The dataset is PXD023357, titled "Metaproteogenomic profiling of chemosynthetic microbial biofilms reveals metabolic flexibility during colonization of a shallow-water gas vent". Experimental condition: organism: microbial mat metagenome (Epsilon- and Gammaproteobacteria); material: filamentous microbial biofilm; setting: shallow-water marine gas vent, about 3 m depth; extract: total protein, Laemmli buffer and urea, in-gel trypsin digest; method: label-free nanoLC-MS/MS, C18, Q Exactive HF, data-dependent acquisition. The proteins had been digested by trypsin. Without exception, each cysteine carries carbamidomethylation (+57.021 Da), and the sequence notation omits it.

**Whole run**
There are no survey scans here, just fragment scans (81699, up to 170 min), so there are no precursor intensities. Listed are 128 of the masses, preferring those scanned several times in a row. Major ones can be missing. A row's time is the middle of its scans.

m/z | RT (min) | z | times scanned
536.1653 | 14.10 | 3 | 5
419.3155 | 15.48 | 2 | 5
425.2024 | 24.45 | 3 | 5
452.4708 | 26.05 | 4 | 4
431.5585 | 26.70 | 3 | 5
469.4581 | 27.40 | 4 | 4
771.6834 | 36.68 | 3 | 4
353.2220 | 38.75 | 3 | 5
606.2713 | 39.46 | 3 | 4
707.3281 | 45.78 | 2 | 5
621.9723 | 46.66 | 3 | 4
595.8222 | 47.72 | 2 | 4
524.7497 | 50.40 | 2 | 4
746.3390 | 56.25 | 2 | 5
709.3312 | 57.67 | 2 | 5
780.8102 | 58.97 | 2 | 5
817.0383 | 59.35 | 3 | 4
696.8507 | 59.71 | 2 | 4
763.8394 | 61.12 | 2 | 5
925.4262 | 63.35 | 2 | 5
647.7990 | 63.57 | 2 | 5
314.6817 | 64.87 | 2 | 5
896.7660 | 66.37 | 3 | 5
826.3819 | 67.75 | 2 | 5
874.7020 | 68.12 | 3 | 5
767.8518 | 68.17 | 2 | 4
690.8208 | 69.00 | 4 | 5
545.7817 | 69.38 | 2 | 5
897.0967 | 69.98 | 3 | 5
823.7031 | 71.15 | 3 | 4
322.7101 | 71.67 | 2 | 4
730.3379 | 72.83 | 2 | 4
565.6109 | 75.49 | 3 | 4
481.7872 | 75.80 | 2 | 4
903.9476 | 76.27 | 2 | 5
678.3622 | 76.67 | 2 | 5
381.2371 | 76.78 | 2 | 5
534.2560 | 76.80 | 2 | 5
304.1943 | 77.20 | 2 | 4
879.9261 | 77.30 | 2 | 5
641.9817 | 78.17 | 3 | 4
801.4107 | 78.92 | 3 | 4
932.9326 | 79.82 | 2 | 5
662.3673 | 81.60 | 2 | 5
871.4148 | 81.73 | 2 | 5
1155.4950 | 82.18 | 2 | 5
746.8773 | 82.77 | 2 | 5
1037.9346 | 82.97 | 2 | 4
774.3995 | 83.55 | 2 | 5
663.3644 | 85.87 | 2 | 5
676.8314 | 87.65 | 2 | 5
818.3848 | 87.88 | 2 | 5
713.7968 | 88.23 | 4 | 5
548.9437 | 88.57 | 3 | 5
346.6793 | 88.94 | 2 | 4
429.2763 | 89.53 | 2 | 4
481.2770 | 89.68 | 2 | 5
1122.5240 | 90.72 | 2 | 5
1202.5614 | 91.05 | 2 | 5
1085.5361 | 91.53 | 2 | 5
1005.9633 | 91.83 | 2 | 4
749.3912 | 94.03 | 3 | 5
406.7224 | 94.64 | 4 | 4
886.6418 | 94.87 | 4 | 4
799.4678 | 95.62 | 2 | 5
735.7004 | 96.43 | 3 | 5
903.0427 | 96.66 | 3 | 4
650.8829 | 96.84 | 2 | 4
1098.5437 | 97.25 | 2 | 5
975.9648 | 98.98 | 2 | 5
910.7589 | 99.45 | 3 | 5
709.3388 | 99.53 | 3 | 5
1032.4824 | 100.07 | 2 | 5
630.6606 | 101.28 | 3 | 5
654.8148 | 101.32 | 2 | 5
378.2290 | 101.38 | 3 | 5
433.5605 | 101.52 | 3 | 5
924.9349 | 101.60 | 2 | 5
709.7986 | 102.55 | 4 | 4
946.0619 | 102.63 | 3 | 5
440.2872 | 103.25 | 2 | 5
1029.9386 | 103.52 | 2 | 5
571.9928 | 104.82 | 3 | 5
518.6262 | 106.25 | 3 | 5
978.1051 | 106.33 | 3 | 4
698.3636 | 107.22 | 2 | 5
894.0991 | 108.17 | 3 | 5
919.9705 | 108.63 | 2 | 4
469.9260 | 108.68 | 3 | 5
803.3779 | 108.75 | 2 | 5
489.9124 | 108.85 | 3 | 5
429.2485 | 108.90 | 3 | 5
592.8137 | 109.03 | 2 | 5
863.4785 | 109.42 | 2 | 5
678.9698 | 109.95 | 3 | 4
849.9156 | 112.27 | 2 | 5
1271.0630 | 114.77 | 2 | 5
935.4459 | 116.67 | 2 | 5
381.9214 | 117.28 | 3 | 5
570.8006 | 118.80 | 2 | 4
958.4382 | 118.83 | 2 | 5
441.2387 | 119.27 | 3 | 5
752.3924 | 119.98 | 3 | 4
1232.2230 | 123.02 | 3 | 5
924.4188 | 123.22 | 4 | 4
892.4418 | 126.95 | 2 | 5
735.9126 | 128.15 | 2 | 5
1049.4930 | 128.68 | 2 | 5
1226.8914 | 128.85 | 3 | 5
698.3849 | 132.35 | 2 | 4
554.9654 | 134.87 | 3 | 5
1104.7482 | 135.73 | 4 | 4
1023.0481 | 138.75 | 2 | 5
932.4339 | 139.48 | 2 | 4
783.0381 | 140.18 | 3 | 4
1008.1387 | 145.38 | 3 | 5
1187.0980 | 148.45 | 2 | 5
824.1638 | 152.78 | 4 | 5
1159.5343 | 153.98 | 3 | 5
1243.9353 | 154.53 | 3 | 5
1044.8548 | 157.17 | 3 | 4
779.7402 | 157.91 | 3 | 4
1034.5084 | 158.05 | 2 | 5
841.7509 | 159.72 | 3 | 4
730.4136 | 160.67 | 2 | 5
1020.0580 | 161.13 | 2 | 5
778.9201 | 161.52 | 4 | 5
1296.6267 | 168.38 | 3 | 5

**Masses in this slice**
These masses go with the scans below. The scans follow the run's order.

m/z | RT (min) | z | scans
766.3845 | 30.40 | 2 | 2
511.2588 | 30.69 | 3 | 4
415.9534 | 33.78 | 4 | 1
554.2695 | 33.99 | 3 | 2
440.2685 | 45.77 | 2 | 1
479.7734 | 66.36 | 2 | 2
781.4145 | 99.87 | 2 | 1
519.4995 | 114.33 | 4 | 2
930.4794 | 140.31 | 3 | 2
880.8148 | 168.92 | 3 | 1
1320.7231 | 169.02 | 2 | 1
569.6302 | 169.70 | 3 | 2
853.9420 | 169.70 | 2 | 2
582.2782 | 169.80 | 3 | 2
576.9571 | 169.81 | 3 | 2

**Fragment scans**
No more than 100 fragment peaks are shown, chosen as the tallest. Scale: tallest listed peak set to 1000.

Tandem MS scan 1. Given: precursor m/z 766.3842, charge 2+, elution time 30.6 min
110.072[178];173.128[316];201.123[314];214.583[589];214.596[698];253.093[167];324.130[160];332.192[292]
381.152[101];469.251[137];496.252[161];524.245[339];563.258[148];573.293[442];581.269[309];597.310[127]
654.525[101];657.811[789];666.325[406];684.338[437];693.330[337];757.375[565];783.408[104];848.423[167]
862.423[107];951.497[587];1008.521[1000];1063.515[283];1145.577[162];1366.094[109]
Fragment ions: y(3) 332.192, y(4) 469.251, y(6) 597.310, y(7) 684.338, y(8) 783.408, y(10) 951.497, y(11) 1008.521, y(12) 1145.577, y(12)²⁺ 573.293, y(14)²⁺ 666.325, b(2) 201.123, b(5) 524.245, b(6) 581.269, b(9) 848.423, b(12) 1063.515, b(14)²⁺ 657.811, b(15)²⁺ 693.330, y(11)-NH3²⁺ 496.252, b(6)-H2O 563.258, a(2) 173.128, prec-H2O²⁺ 757.375, internal DH 253.093, internal ADH 324.130, internal ADHG 381.152, Imm-H 110.072
Sequence: TVADHGPAVSGAHNAK [99%]

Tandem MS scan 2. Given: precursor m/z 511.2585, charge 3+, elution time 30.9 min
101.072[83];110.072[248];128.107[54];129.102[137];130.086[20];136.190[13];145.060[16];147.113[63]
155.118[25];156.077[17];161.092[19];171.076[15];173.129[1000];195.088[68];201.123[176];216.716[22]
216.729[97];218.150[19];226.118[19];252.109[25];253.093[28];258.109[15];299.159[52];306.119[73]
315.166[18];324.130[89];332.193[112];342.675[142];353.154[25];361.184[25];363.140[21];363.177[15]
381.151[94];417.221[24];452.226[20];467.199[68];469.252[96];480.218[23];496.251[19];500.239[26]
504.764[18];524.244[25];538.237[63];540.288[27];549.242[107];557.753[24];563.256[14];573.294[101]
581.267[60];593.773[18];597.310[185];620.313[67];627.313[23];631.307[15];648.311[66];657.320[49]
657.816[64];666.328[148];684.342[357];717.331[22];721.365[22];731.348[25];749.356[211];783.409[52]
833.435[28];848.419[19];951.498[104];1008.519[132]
The same neutral mass as scan 1, in a different charge state and at about the same time. The peaks in common include scan 1's y(4), y(6), y(7), y(8), y(10), y(11), y(12)²⁺ and y(14)²⁺.
Fragment ions: y(1) 147.113, y(2) 218.150, y(3) 332.193, y(4) 469.252, y(5) 540.288, y(6) 597.310, y(6)²⁺ 299.159, y(7) 684.342, y(7)²⁺ 342.675, y(8) 783.409, y(10) 951.498, y(11) 1008.519, y(11)²⁺ 504.764, y(12)²⁺ 573.294, y(14)²⁺ 666.328, b(2) 201.123, b(5) 524.244, b(6) 581.267, b(8) 749.356, b(9) 848.419, b(14)²⁺ 657.816, y(1)-H2O 129.102, y(1)-NH3 130.086, y(3)-NH3 315.166, y(4)-NH3 452.226, y(11)-NH3²⁺ 496.251, y(14)-H2O²⁺ 657.320, b(6)-H2O 563.256, b(8)-H2O 731.348, a(2) 173.129, a(8) 721.365, internal SG 145.060, internal HG 195.088, internal GPA 226.118, internal HN 252.109, internal DH 253.093, internal ADH 324.130, internal SGAH 353.154, internal HGPA 363.177, internal ADHG 381.151, Imm-H 110.072
Sequence: TVADHGPAVSGAHNAK [99%]

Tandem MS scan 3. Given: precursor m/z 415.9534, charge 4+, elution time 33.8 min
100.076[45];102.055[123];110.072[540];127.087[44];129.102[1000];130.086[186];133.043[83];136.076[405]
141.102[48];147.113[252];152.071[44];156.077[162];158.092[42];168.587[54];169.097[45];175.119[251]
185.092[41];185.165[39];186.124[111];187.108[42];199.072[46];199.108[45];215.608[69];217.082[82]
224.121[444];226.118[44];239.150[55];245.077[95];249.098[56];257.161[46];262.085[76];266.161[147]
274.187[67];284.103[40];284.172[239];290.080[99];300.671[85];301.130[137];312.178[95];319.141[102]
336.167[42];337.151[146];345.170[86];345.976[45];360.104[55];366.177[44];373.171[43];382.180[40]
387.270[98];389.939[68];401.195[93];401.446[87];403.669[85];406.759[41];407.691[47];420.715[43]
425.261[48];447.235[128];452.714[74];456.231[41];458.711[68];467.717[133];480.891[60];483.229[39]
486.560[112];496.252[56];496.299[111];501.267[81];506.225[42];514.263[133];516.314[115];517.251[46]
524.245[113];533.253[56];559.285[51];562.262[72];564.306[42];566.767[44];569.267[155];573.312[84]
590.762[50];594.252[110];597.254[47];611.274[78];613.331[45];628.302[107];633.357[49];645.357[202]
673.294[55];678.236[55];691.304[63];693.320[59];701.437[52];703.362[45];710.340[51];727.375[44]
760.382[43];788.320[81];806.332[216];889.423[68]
Fragment ions: y(1) 147.113, y(2) 284.172, y(3) 447.235, y(3)²⁺ 224.121, y(4) 562.262, y(5) 691.304, y(6) 806.332, y(6)²⁺ 403.669, y(7)²⁺ 467.717, y(8)²⁺ 517.251, y(8)³⁺ 345.170, y(11)³⁺ 483.229, b(5) 628.302, b(6) 727.375, y(1)-H2O 129.102, y(1)-NH3 130.086, y(2)-H2O 266.161, y(3)-NH3²⁺ 215.608, y(5)-H2O 673.294, y(5)-H2O²⁺ 337.151, y(6)-H2O 788.320, y(7)-H2O²⁺ 458.711, b(5)-NH3 611.274, b(6)-NH3 710.340, a(2) 186.124, internal DED 360.104, internal KDE 373.171, internal VREE 514.263, Imm-E 102.055, Imm-H 110.072, Imm-Y 136.076
Sequence: NVREEVKDEDYHK [99%]

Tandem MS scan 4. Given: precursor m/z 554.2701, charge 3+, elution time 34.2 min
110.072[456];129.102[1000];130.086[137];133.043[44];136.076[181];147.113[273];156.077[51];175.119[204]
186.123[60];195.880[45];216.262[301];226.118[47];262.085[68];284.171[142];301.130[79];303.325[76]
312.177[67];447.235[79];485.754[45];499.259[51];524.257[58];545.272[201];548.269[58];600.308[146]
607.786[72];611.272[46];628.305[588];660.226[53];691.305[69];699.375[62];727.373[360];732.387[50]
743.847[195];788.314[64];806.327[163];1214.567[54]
The same neutral mass as scan 3, at another charge and at about the same time. Recurring here: that scan's b(5), b(6), y(1), y(2), y(3), y(5) and y(6).
Fragment ions: y(1) 147.113, y(2) 284.171, y(3) 447.235, y(5) 691.305, y(6) 806.327, b(4) 499.259, b(5) 628.305, b(6) 727.373, b(8)²⁺ 485.754, b(10) 1214.567, b(10)²⁺ 607.786, y(1)-H2O 129.102, y(1)-NH3 130.086, y(6)-H2O 788.314, b(5)-NH3 611.272, a(2) 186.123, a(5) 600.308, a(6) 699.375, prec-H2O³⁺ 548.269, internal YH 301.130, Imm-H 110.072, Imm-Y 136.076
Sequence: NVREEVKDEDYHK [99%]

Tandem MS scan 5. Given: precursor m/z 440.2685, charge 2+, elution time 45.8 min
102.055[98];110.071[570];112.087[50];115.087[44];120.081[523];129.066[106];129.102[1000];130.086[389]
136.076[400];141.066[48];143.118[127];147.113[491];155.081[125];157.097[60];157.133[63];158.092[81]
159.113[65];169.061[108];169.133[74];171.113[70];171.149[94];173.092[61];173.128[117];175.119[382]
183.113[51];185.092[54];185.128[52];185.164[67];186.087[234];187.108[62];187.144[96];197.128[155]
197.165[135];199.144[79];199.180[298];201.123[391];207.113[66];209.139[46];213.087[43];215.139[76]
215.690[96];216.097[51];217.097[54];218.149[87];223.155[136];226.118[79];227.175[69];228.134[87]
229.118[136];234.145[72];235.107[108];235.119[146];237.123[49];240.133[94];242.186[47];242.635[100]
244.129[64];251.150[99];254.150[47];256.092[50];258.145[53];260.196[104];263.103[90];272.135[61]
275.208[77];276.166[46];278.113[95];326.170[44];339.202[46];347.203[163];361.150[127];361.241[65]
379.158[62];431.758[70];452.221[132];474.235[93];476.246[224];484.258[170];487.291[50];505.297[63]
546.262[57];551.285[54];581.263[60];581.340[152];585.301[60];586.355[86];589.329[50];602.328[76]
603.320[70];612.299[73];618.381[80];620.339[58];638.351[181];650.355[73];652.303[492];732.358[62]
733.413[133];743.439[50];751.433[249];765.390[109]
Fragment ions: y(1) 147.113, y(2) 260.196, y(3) 361.241, y(5) 638.351, y(6) 751.433, b(2) 242.186, b(5) 620.339, y(1)-H2O 129.102, y(1)-NH3 130.086, b(3)-NH3 339.202, b(5)-H2O 602.328, prec-NH3²⁺ 431.758, Imm-Y 136.076
Sequence: KINYTLK [65%]

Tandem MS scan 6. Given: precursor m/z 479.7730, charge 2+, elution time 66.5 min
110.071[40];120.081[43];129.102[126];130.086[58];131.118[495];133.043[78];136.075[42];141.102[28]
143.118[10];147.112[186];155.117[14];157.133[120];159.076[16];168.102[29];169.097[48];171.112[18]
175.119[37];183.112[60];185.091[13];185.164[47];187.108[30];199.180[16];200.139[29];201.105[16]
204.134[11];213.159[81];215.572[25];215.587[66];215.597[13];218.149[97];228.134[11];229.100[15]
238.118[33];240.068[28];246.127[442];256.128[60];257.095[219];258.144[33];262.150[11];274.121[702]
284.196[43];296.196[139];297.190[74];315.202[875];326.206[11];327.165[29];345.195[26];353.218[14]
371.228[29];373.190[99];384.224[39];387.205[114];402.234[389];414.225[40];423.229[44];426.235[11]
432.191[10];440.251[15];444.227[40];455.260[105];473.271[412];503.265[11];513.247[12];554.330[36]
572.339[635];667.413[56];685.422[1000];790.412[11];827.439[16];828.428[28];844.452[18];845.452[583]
Fragment ions: y(1) 147.112, y(2) 218.149, y(3) 315.202, y(4) 402.234, y(5) 473.271, y(6) 572.339, y(7) 685.422, y(8) 845.452, y(8)²⁺ 423.229, b(2) 274.121, b(3) 387.205, y(1)-H2O 129.102, y(1)-NH3 130.086, y(2)-H2O 200.139, y(3)-H2O 297.190, y(4)-H2O 384.224, y(5)-H2O 455.260, y(5)-H2O²⁺ 228.134, y(6)-H2O 554.330, y(7)-H2O 667.413, y(8)-H2O 827.439, y(8)-NH3 828.428, y(8)-H2O²⁺ 414.225, a(2) 246.127, internal PA-CO 141.102, internal VA-CO 143.118, internal AS 159.076, internal PA 169.097, internal VA 171.112, internal SP 185.091, internal LV-CO 185.164, internal LV 213.159, internal ASP-H2O 238.118, internal ASP 256.128, internal VAS 258.144, internal LVA 284.196, internal ASPA 327.165, internal LVAS 371.228, internal CLV 373.190, internal CLVA 444.227, Imm-C(cam) 133.043
Sequence: ICLVASPAK [99%]

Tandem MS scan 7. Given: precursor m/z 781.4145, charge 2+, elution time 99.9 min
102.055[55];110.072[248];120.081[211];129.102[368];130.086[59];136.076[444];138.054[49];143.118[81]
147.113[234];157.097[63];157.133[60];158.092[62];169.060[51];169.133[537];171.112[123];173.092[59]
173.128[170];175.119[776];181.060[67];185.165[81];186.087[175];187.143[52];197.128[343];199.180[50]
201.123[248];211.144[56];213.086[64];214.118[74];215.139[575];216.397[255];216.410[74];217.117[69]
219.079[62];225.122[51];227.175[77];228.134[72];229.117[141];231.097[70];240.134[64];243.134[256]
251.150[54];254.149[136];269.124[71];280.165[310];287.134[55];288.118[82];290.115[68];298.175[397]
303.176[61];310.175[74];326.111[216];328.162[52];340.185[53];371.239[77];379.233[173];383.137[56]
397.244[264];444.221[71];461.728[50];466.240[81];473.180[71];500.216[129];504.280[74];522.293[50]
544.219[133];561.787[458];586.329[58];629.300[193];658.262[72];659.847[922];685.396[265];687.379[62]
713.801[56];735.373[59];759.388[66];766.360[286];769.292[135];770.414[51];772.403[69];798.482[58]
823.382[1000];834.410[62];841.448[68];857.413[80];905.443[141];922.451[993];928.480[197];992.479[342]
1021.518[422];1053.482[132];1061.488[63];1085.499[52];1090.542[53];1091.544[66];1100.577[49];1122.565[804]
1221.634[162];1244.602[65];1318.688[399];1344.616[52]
Fragment ions: y(1) 175.119, y(2) 303.176, y(3) 466.240, y(4) 629.300, y(5) 766.360, y(6) 823.382, y(7) 922.451, y(7)²⁺ 461.728, y(8) 1021.518, y(9) 1122.565, y(9)²⁺ 561.787, y(10) 1221.634, y(11) 1318.688, y(11)²⁺ 659.847, b(2) 243.134, b(3) 340.185, y(1)-NH3 158.092, b(2)-H2O 225.122, b(5)-H2O 522.293, a(1) 102.055, a(2) 215.139, prec-NH3²⁺ 772.403, internal VG-CO 129.102, internal VG 157.097, internal PV-CO 169.133, internal VT-CO 173.128, internal PV 197.128, internal VT 201.123, internal LP 211.144, internal PVT-H2O 280.165, internal PVT 298.175, internal PVTV 397.244, Imm-H 110.072, Imm-Y 136.076
Sequence: ELPVTVVGHYYQR via the M+1 peak [99%]

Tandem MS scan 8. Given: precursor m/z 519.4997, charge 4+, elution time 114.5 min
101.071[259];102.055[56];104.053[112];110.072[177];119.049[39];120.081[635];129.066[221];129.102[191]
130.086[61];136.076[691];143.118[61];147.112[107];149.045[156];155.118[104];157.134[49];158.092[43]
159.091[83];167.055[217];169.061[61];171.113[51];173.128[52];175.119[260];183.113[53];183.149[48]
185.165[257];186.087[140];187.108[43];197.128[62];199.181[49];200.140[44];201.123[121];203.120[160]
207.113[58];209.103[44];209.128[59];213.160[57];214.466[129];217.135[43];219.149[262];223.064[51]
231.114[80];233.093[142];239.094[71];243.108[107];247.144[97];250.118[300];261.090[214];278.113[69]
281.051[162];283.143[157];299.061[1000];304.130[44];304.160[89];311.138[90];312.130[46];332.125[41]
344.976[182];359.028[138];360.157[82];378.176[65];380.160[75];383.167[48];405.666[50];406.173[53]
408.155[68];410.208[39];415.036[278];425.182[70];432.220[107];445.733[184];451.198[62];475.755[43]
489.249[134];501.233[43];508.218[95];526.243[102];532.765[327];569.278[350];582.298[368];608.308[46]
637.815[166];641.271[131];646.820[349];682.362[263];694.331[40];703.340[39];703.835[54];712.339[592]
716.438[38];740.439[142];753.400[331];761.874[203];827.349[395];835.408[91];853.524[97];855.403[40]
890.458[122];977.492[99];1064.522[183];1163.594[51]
Fragment ions: y(1) 175.119, y(2) 304.160, y(3) 432.220, y(4) 569.278, y(5) 682.362, y(6) 753.400, y(7) 890.458, y(7)²⁺ 445.733, y(8) 977.492, y(8)²⁺ 489.249, y(9) 1064.522, y(9)²⁺ 532.765, y(10) 1163.594, y(10)²⁺ 582.298, y(11)²⁺ 646.820, y(12)²⁺ 712.339, y(1)-NH3 158.092, y(11)-H2O²⁺ 637.815, y(12)-H2O²⁺ 703.340, internal SSH 312.130, internal MEV 360.157, internal SSHA 383.167, internal NYF 425.182, Imm-Q 101.071, Imm-E 102.055, Imm-M 104.053, Imm-H 110.072, Imm-F 120.081, Imm-Y 136.076, y(12)-H2O²⁺ M+1 703.835
Sequence: GGNYFIMEVSSHAIHQER [99%]

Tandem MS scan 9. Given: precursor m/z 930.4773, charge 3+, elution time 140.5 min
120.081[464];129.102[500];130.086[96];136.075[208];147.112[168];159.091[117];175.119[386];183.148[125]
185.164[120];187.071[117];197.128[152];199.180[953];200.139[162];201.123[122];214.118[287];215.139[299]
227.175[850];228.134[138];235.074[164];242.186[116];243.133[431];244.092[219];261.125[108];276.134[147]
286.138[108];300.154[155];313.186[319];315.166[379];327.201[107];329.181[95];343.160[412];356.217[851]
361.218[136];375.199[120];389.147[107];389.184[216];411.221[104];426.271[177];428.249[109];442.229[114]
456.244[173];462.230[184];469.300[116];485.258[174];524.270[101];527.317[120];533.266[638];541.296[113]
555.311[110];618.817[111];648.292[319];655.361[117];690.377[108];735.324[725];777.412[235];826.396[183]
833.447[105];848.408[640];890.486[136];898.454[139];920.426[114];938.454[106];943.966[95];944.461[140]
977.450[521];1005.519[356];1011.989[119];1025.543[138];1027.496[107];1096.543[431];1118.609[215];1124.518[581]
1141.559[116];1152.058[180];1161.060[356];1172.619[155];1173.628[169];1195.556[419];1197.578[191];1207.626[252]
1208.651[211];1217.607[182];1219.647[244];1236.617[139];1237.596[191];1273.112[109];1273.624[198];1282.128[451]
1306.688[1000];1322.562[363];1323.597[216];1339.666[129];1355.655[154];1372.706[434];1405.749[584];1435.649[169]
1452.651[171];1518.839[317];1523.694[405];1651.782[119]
Fragment ions: y(1) 175.119, y(3) 375.199, y(4) 462.230, y(5) 533.266, y(6) 648.292, y(7) 735.324, y(8) 848.408, y(9) 977.450, y(10) 1124.518, y(11) 1195.556, y(12) 1323.597, y(13) 1452.651, y(14) 1523.694, y(15) 1651.782, y(15)²⁺ 826.396, y(20)²⁺ 1096.543, y(21)²⁺ 1161.060, y(22)²⁺ 1217.607, y(23)²⁺ 1282.128, b(2) 227.175, b(3) 356.217, b(4) 469.300, b(6) 655.361, b(9) 1025.543, b(15)²⁺ 833.447, y(17)-NH3²⁺ 938.454, y(21)-H2O²⁺ 1152.058, y(23)-H2O²⁺ 1273.112, y(23)-NH3²⁺ 1273.624, a(2) 199.180, internal EG 187.071, internal KA 200.139, internal LS 201.123, internal LE-CO 215.139, internal LK 242.186, internal LE 243.133, internal IEG 300.154, internal KAE 329.181, internal LEIE 485.258, Imm-F 120.081
Sequence: ILEIEGLEQLKAEQAFELSDASAER [99%]

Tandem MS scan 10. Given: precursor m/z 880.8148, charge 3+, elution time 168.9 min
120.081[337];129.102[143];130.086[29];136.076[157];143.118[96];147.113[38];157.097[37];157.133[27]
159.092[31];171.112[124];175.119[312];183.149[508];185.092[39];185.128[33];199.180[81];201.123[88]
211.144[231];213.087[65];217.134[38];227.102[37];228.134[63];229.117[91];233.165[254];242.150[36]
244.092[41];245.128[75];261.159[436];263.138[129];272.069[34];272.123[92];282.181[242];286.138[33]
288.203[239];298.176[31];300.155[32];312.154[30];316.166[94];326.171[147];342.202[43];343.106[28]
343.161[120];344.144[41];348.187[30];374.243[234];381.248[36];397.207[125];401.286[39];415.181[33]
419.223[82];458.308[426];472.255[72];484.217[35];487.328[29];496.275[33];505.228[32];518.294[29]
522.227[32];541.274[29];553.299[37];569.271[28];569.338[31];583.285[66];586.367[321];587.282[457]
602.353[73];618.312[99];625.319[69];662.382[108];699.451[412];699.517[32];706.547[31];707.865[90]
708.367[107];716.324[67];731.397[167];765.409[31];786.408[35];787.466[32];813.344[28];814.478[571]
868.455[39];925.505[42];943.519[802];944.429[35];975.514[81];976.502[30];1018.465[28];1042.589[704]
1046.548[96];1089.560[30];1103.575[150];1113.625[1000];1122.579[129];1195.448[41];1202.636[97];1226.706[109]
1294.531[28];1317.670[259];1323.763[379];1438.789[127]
Fragment ions: y(1) 175.119, y(2) 288.203, y(3) 401.286, y(4) 458.308, y(5) 586.367, y(6) 699.451, y(7) 814.478, y(8) 943.519, y(9) 1042.589, y(10) 1113.625, y(11) 1226.706, y(12) 1323.763, y(12)²⁺ 662.382, y(13) 1438.789, b(2) 261.159, b(3) 374.243, b(4) 487.328, b(5) 602.353, b(6) 731.397, b(8) 975.514, b(9) 1046.548, b(10) 1103.575, b(11) 1202.636, b(12) 1317.670, y(5)-NH3 569.338, y(8)-H2O 925.505, a(2) 233.165, internal GV-CO 129.102, internal AV-CO 143.118, internal GV 157.097, internal IA-CO 157.133, internal AV 171.112, internal PI-CO 183.149, internal DP-CO 185.092, internal IA 185.128, internal LD-CO 201.123, internal PI 211.144, internal DP 213.087, internal PF-CO 217.134, internal EP 227.102, internal AGV 228.134, internal LD 229.117, internal IQ 242.150, internal PF 245.128, internal GVD 272.123, internal PIA 282.181, internal AVE 300.155, internal VDP 312.154, internal PFA 316.166, internal DPI 326.171, internal LLD 342.202, internal AGVD 343.161, internal VED 344.144, internal PIAV 381.248, internal DPIA 397.207, internal AVED 415.181, internal PFAGV 472.255, internal PFAGVD 587.282, internal PIAVED 625.319, Imm-F 120.081
Sequence: FLLLDEPFAGVDPIAVEDIQGIIR [99%]

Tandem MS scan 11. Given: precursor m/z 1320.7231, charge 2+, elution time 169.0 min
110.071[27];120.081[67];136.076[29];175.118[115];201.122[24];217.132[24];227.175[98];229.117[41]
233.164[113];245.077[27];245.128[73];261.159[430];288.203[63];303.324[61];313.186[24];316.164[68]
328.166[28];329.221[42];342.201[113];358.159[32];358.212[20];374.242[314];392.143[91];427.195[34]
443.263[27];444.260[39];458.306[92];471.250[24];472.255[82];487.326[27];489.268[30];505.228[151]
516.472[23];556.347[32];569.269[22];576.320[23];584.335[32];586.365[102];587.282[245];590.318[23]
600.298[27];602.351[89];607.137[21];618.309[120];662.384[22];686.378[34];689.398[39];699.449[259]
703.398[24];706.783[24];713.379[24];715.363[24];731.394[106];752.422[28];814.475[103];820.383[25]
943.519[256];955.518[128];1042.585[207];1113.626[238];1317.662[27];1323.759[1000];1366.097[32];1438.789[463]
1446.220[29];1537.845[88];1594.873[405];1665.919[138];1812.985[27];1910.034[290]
The same neutral mass as scan 10, in a different charge state and at about the same time. Recurring here: that scan's y(6), y(7), y(8), y(9), y(10), y(12), y(12)²⁺ and y(13).
Fragment ions: y(1) 175.118, y(2) 288.203, y(4) 458.306, y(5) 586.365, y(6) 699.449, y(7) 814.475, y(8) 943.519, y(9) 1042.585, y(10) 1113.626, y(12) 1323.759, y(12)²⁺ 662.384, y(13) 1438.789, y(14) 1537.845, y(15) 1594.873, y(16) 1665.919, y(17) 1812.985, y(18) 1910.034, y(18)²⁺ 955.518, b(2) 261.159, b(3) 374.242, b(4) 487.326, b(5) 602.351, b(6) 731.394, b(12) 1317.662, b(6)-H2O 713.379, a(2) 233.164, a(6) 703.398, internal LD-CO 201.122, internal PF-CO 217.132, internal LL 227.175, internal LD 229.117, internal DE 245.077, internal PF 245.128, internal PFA 316.164, internal LLD 342.201, internal LDE 358.159, internal PFAGV 472.255, internal PFAGVD 587.282, Imm-F 120.081
Sequence: FLLLDEPFAGVDPIAVEDIQGIIR [99%]

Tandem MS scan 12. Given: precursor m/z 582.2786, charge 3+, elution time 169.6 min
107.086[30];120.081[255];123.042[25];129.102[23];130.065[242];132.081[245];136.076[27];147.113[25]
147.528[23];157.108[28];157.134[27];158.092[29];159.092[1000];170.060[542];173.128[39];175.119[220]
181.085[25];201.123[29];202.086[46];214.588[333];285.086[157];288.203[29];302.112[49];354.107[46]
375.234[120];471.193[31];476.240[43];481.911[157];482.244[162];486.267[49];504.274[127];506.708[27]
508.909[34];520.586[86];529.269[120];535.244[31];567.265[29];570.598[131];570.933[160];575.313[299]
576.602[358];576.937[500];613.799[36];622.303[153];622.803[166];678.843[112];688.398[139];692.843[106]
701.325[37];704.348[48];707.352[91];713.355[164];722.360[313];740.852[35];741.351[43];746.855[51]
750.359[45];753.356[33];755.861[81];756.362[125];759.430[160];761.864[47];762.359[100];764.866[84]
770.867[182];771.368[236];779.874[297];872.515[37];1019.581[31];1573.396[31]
Fragment ions: y(1) 175.119, y(2) 288.203, y(3) 375.234, y(4) 504.274, y(5) 575.313, y(6) 688.398, y(7) 759.430, y(8) 872.515, y(9) 1019.581, y(11)²⁺ 622.303, y(12)²⁺ 678.843, y(13)²⁺ 722.360, y(13)³⁺ 481.911, y(14)²⁺ 779.874, b(2) 302.112, y(1)-H2O 157.108, y(1)-NH3 158.092, y(4)-H2O 486.267, y(13)-H2O²⁺ 713.355, y(14)-H2O²⁺ 770.867, y(14)-NH3²⁺ 771.368, prec-NH3³⁺ 576.602, internal SL-CO 173.128, internal SL 201.123, Imm-F 120.081, Imm-W 159.092, y(13)³⁺ M+1 482.244, prec-NH3³⁺ M+1 576.937, y(11)²⁺ M+1 622.803
Sequence: WDSLGEFLALAESLR, carrying a calcium ion in place of two protons (+37.947 Da) at an undetermined site [90%]

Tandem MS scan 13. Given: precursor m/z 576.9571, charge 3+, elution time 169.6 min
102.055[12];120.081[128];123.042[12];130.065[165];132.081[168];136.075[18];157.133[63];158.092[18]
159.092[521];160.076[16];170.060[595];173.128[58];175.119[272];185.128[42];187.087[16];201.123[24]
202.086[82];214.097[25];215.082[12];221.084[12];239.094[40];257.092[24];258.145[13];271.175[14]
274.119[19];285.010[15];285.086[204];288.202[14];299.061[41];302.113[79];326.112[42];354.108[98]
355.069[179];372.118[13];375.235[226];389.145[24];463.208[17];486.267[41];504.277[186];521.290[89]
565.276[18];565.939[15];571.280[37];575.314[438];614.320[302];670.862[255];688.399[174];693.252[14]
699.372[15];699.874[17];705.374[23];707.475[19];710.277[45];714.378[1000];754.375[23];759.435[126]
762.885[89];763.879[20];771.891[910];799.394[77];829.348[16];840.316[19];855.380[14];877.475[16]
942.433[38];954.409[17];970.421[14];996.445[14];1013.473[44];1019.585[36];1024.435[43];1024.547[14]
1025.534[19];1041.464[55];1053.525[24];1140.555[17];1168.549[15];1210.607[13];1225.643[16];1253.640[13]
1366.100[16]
Against scan 12, the neutral mass is about 15.96 Da lighter. Shared peaks include scan 12's y(1), y(2), y(3), y(4), y(5), y(6), y(7) and y(9). Shifted by that mass, divided by the ion's charge: scan 12's y(11)²⁺ to 614.320, y(12)²⁺ to 670.862, y(13)²⁺ to 714.378, y(14)²⁺ to 771.891.
Fragment ions: y(1) 175.119, y(2) 288.202, y(3) 375.235, y(4) 504.277, y(5) 575.314, y(6) 688.399, y(7) 759.435, y(9) 1019.585, y(11)²⁺ 614.320, y(12)²⁺ 670.862, y(13)²⁺ 714.378, y(14)²⁺ 771.891, b(2) 302.113, b(3) 389.145, b(6) 710.277, b(8) 970.421, b(9) 1041.464, y(1)-NH3 158.092, y(2)-NH3 271.175, y(4)-H2O 486.267, y(11)-NH3 1210.607, y(13)-H2O²⁺ 705.374, y(14)-H2O²⁺ 762.885, a(2) 274.119, a(8) 942.433, a(9) 1013.473, prec-NH3³⁺ 571.280, internal LA-CO 157.133, internal SL-CO 173.128, internal LA 185.128, internal SL 201.123, internal SLG 258.145, Imm-E 102.055, Imm-F 120.081, Imm-W 159.092
Sequence: WDSLGEFLALAESLR with a sodium ion in place of a proton (+21.982 Da); the site is not settled [90%]

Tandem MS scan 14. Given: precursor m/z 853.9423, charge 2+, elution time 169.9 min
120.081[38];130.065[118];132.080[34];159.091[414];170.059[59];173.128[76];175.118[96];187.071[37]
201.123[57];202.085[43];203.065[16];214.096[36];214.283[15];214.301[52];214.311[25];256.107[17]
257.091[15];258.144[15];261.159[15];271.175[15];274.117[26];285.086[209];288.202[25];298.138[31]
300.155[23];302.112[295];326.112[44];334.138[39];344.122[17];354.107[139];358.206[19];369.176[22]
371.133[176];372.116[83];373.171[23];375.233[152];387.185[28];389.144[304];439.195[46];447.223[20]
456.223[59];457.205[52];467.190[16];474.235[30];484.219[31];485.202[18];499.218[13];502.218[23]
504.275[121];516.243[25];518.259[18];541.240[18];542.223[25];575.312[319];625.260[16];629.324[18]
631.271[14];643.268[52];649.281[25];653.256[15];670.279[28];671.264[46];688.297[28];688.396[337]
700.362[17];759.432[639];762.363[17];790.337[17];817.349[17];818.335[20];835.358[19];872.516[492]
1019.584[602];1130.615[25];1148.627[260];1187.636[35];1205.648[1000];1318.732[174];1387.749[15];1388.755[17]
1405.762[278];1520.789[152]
Compared with scan 13, this peptide measures about 21.98 Da lighter. Recurring here: that scan's y(1), y(2), y(3), y(4), y(5), y(6), y(7) and y(9). Moved by the same mass: that scan's b(6) to 688.297.
Fragment ions: y(1) 175.118, y(2) 288.202, y(3) 375.233, y(4) 504.275, y(5) 575.312, y(6) 688.396, y(7) 759.432, y(8) 872.516, y(9) 1019.584, y(10) 1148.627, y(11) 1205.648, y(12) 1318.732, y(13) 1405.762, y(14) 1520.789, b(2) 302.112, b(3) 389.144, b(6) 688.297, b(7) 835.358, y(2)-NH3 271.175, y(3)-NH3 358.206, y(10)-H2O 1130.615, y(11)-H2O 1187.636, y(13)-H2O 1387.749, b(3)-H2O 371.133, b(4)-H2O 484.219, b(5)-H2O 541.240, b(6)-H2O 670.279, b(7)-H2O 817.349, a(2) 274.117, internal SL-CO 173.128, internal GE 187.071, internal SL 201.123, internal DS 203.065, internal SLG 258.144, internal FL 261.159, internal LGE 300.155, internal GEF 334.138, internal DSLG 373.171, internal SLGE 387.185, internal LGEF 447.223, Imm-F 120.081, Imm-W 159.091, y(13)-H2O M+1 1388.755
Sequence: WDSLGEFLALAESLR [99%]

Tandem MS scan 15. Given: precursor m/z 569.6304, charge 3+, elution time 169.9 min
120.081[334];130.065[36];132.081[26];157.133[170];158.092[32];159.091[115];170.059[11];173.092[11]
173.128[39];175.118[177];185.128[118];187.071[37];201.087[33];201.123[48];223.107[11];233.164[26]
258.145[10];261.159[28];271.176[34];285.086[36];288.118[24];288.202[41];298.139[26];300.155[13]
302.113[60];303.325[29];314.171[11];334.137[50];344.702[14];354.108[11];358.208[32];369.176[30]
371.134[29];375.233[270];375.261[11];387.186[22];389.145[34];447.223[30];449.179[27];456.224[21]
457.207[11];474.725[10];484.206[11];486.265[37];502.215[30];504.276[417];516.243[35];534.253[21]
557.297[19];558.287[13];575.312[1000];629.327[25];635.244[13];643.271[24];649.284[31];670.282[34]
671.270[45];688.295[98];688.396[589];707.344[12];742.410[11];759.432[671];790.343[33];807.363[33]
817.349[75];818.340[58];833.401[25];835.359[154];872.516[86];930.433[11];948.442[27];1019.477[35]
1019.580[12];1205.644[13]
Same neutral mass as scan 14, at another charge and at about the same time. Shared peaks include scan 14's y(3), y(4), y(5), y(6), y(7), y(8), y(9) and y(11).
Fragment ions: y(1) 175.118, y(2) 288.202, y(3) 375.233, y(4) 504.276, y(5) 575.312, y(6) 688.396, y(6)²⁺ 344.702, y(7) 759.432, y(8) 872.516, y(9) 1019.580, y(11) 1205.644, b(2) 302.113, b(3) 389.145, b(6) 688.295, b(7) 835.359, b(8) 948.442, b(9) 1019.477, y(1)-NH3 158.092, y(2)-NH3 271.176, y(3)-NH3 358.208, y(4)-H2O 486.265, y(5)-H2O 557.297, y(5)-NH3 558.287, y(7)-NH3 742.410, b(3)-H2O 371.134, b(6)-H2O 670.282, b(7)-H2O 817.349, b(8)-H2O 930.433, a(7) 807.363, internal LA-CO 157.133, internal AE-CO 173.092, internal SL-CO 173.128, internal LA 185.128, internal GE 187.071, internal AE 201.087, internal SL 201.123, internal FL-CO 233.164, internal SLG 258.145, internal FL 261.159, internal AES 288.118, internal LGE 300.155, internal LAE 314.171, internal GEF 334.137, internal SLGE 387.186, internal LGEF 447.223, Imm-F 120.081, Imm-W 159.091
Sequence: WDSLGEFLALAESLR [99%]

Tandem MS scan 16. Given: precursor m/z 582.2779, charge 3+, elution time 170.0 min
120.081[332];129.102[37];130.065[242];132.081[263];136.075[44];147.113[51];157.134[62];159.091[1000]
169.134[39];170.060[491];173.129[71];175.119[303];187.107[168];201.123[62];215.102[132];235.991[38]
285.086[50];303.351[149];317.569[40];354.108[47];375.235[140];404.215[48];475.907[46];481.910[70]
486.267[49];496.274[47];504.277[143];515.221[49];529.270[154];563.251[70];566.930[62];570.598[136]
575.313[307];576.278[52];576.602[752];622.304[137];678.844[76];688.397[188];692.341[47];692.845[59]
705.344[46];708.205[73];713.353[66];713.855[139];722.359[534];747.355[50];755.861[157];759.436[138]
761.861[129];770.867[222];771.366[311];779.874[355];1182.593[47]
Same precursor as scan 12 and at about the same time. Recurring here: that scan's y(5), y(6), y(7), y(11)²⁺, y(12)²⁺, y(13)²⁺, y(13)³⁺ and y(14)²⁺.
Fragment ions: y(1) 175.119, y(3) 375.235, y(4) 504.277, y(5) 575.313, y(6) 688.397, y(7) 759.436, y(11)²⁺ 622.304, y(12)²⁺ 678.844, y(13)²⁺ 722.359, y(13)³⁺ 481.910, y(14)²⁺ 779.874, y(4)-H2O 486.267, y(13)-H2O²⁺ 713.353, y(14)-H2O²⁺ 770.867, y(14)-NH3²⁺ 771.366, prec-H2O³⁺ 576.278, prec-NH3³⁺ 576.602, internal SL-CO 173.129, internal SL 201.123, Imm-F 120.081, Imm-W 159.091
Sequence: WDSLGEFLALAESLR with a calcium ion in place of two protons (+37.947 Da); the site is not settled [90%]

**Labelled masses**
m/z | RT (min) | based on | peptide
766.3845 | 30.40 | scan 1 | TVADHGPAVSGAHNAK
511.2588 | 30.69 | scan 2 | TVADHGPAVSGAHNAK
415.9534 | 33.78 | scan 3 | NVREEVKDEDYHK
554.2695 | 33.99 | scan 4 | NVREEVKDEDYHK
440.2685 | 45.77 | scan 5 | KINYTLK (uncertain)
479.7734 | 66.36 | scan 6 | ICLVASPAK
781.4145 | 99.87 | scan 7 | ELPVTVVGHYYQR via the M+1 peak
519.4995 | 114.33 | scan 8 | GGNYFIMEVSSHAIHQER
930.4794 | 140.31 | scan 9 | ILEIEGLEQLKAEQAFELSDASAER
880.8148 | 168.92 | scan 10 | FLLLDEPFAGVDPIAVEDIQGIIR
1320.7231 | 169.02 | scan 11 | FLLLDEPFAGVDPIAVEDIQGIIR
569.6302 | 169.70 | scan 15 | WDSLGEFLALAESLR
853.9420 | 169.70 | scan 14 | WDSLGEFLALAESLR
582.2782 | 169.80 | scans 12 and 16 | WDSLGEFLALAESLR and a calcium ion in place of two protons (+37.947 Da), position not fixed by the fragments
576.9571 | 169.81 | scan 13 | WDSLGEFLALAESLR with a sodium ion in place of a proton (+21.982 Da); the site is not settled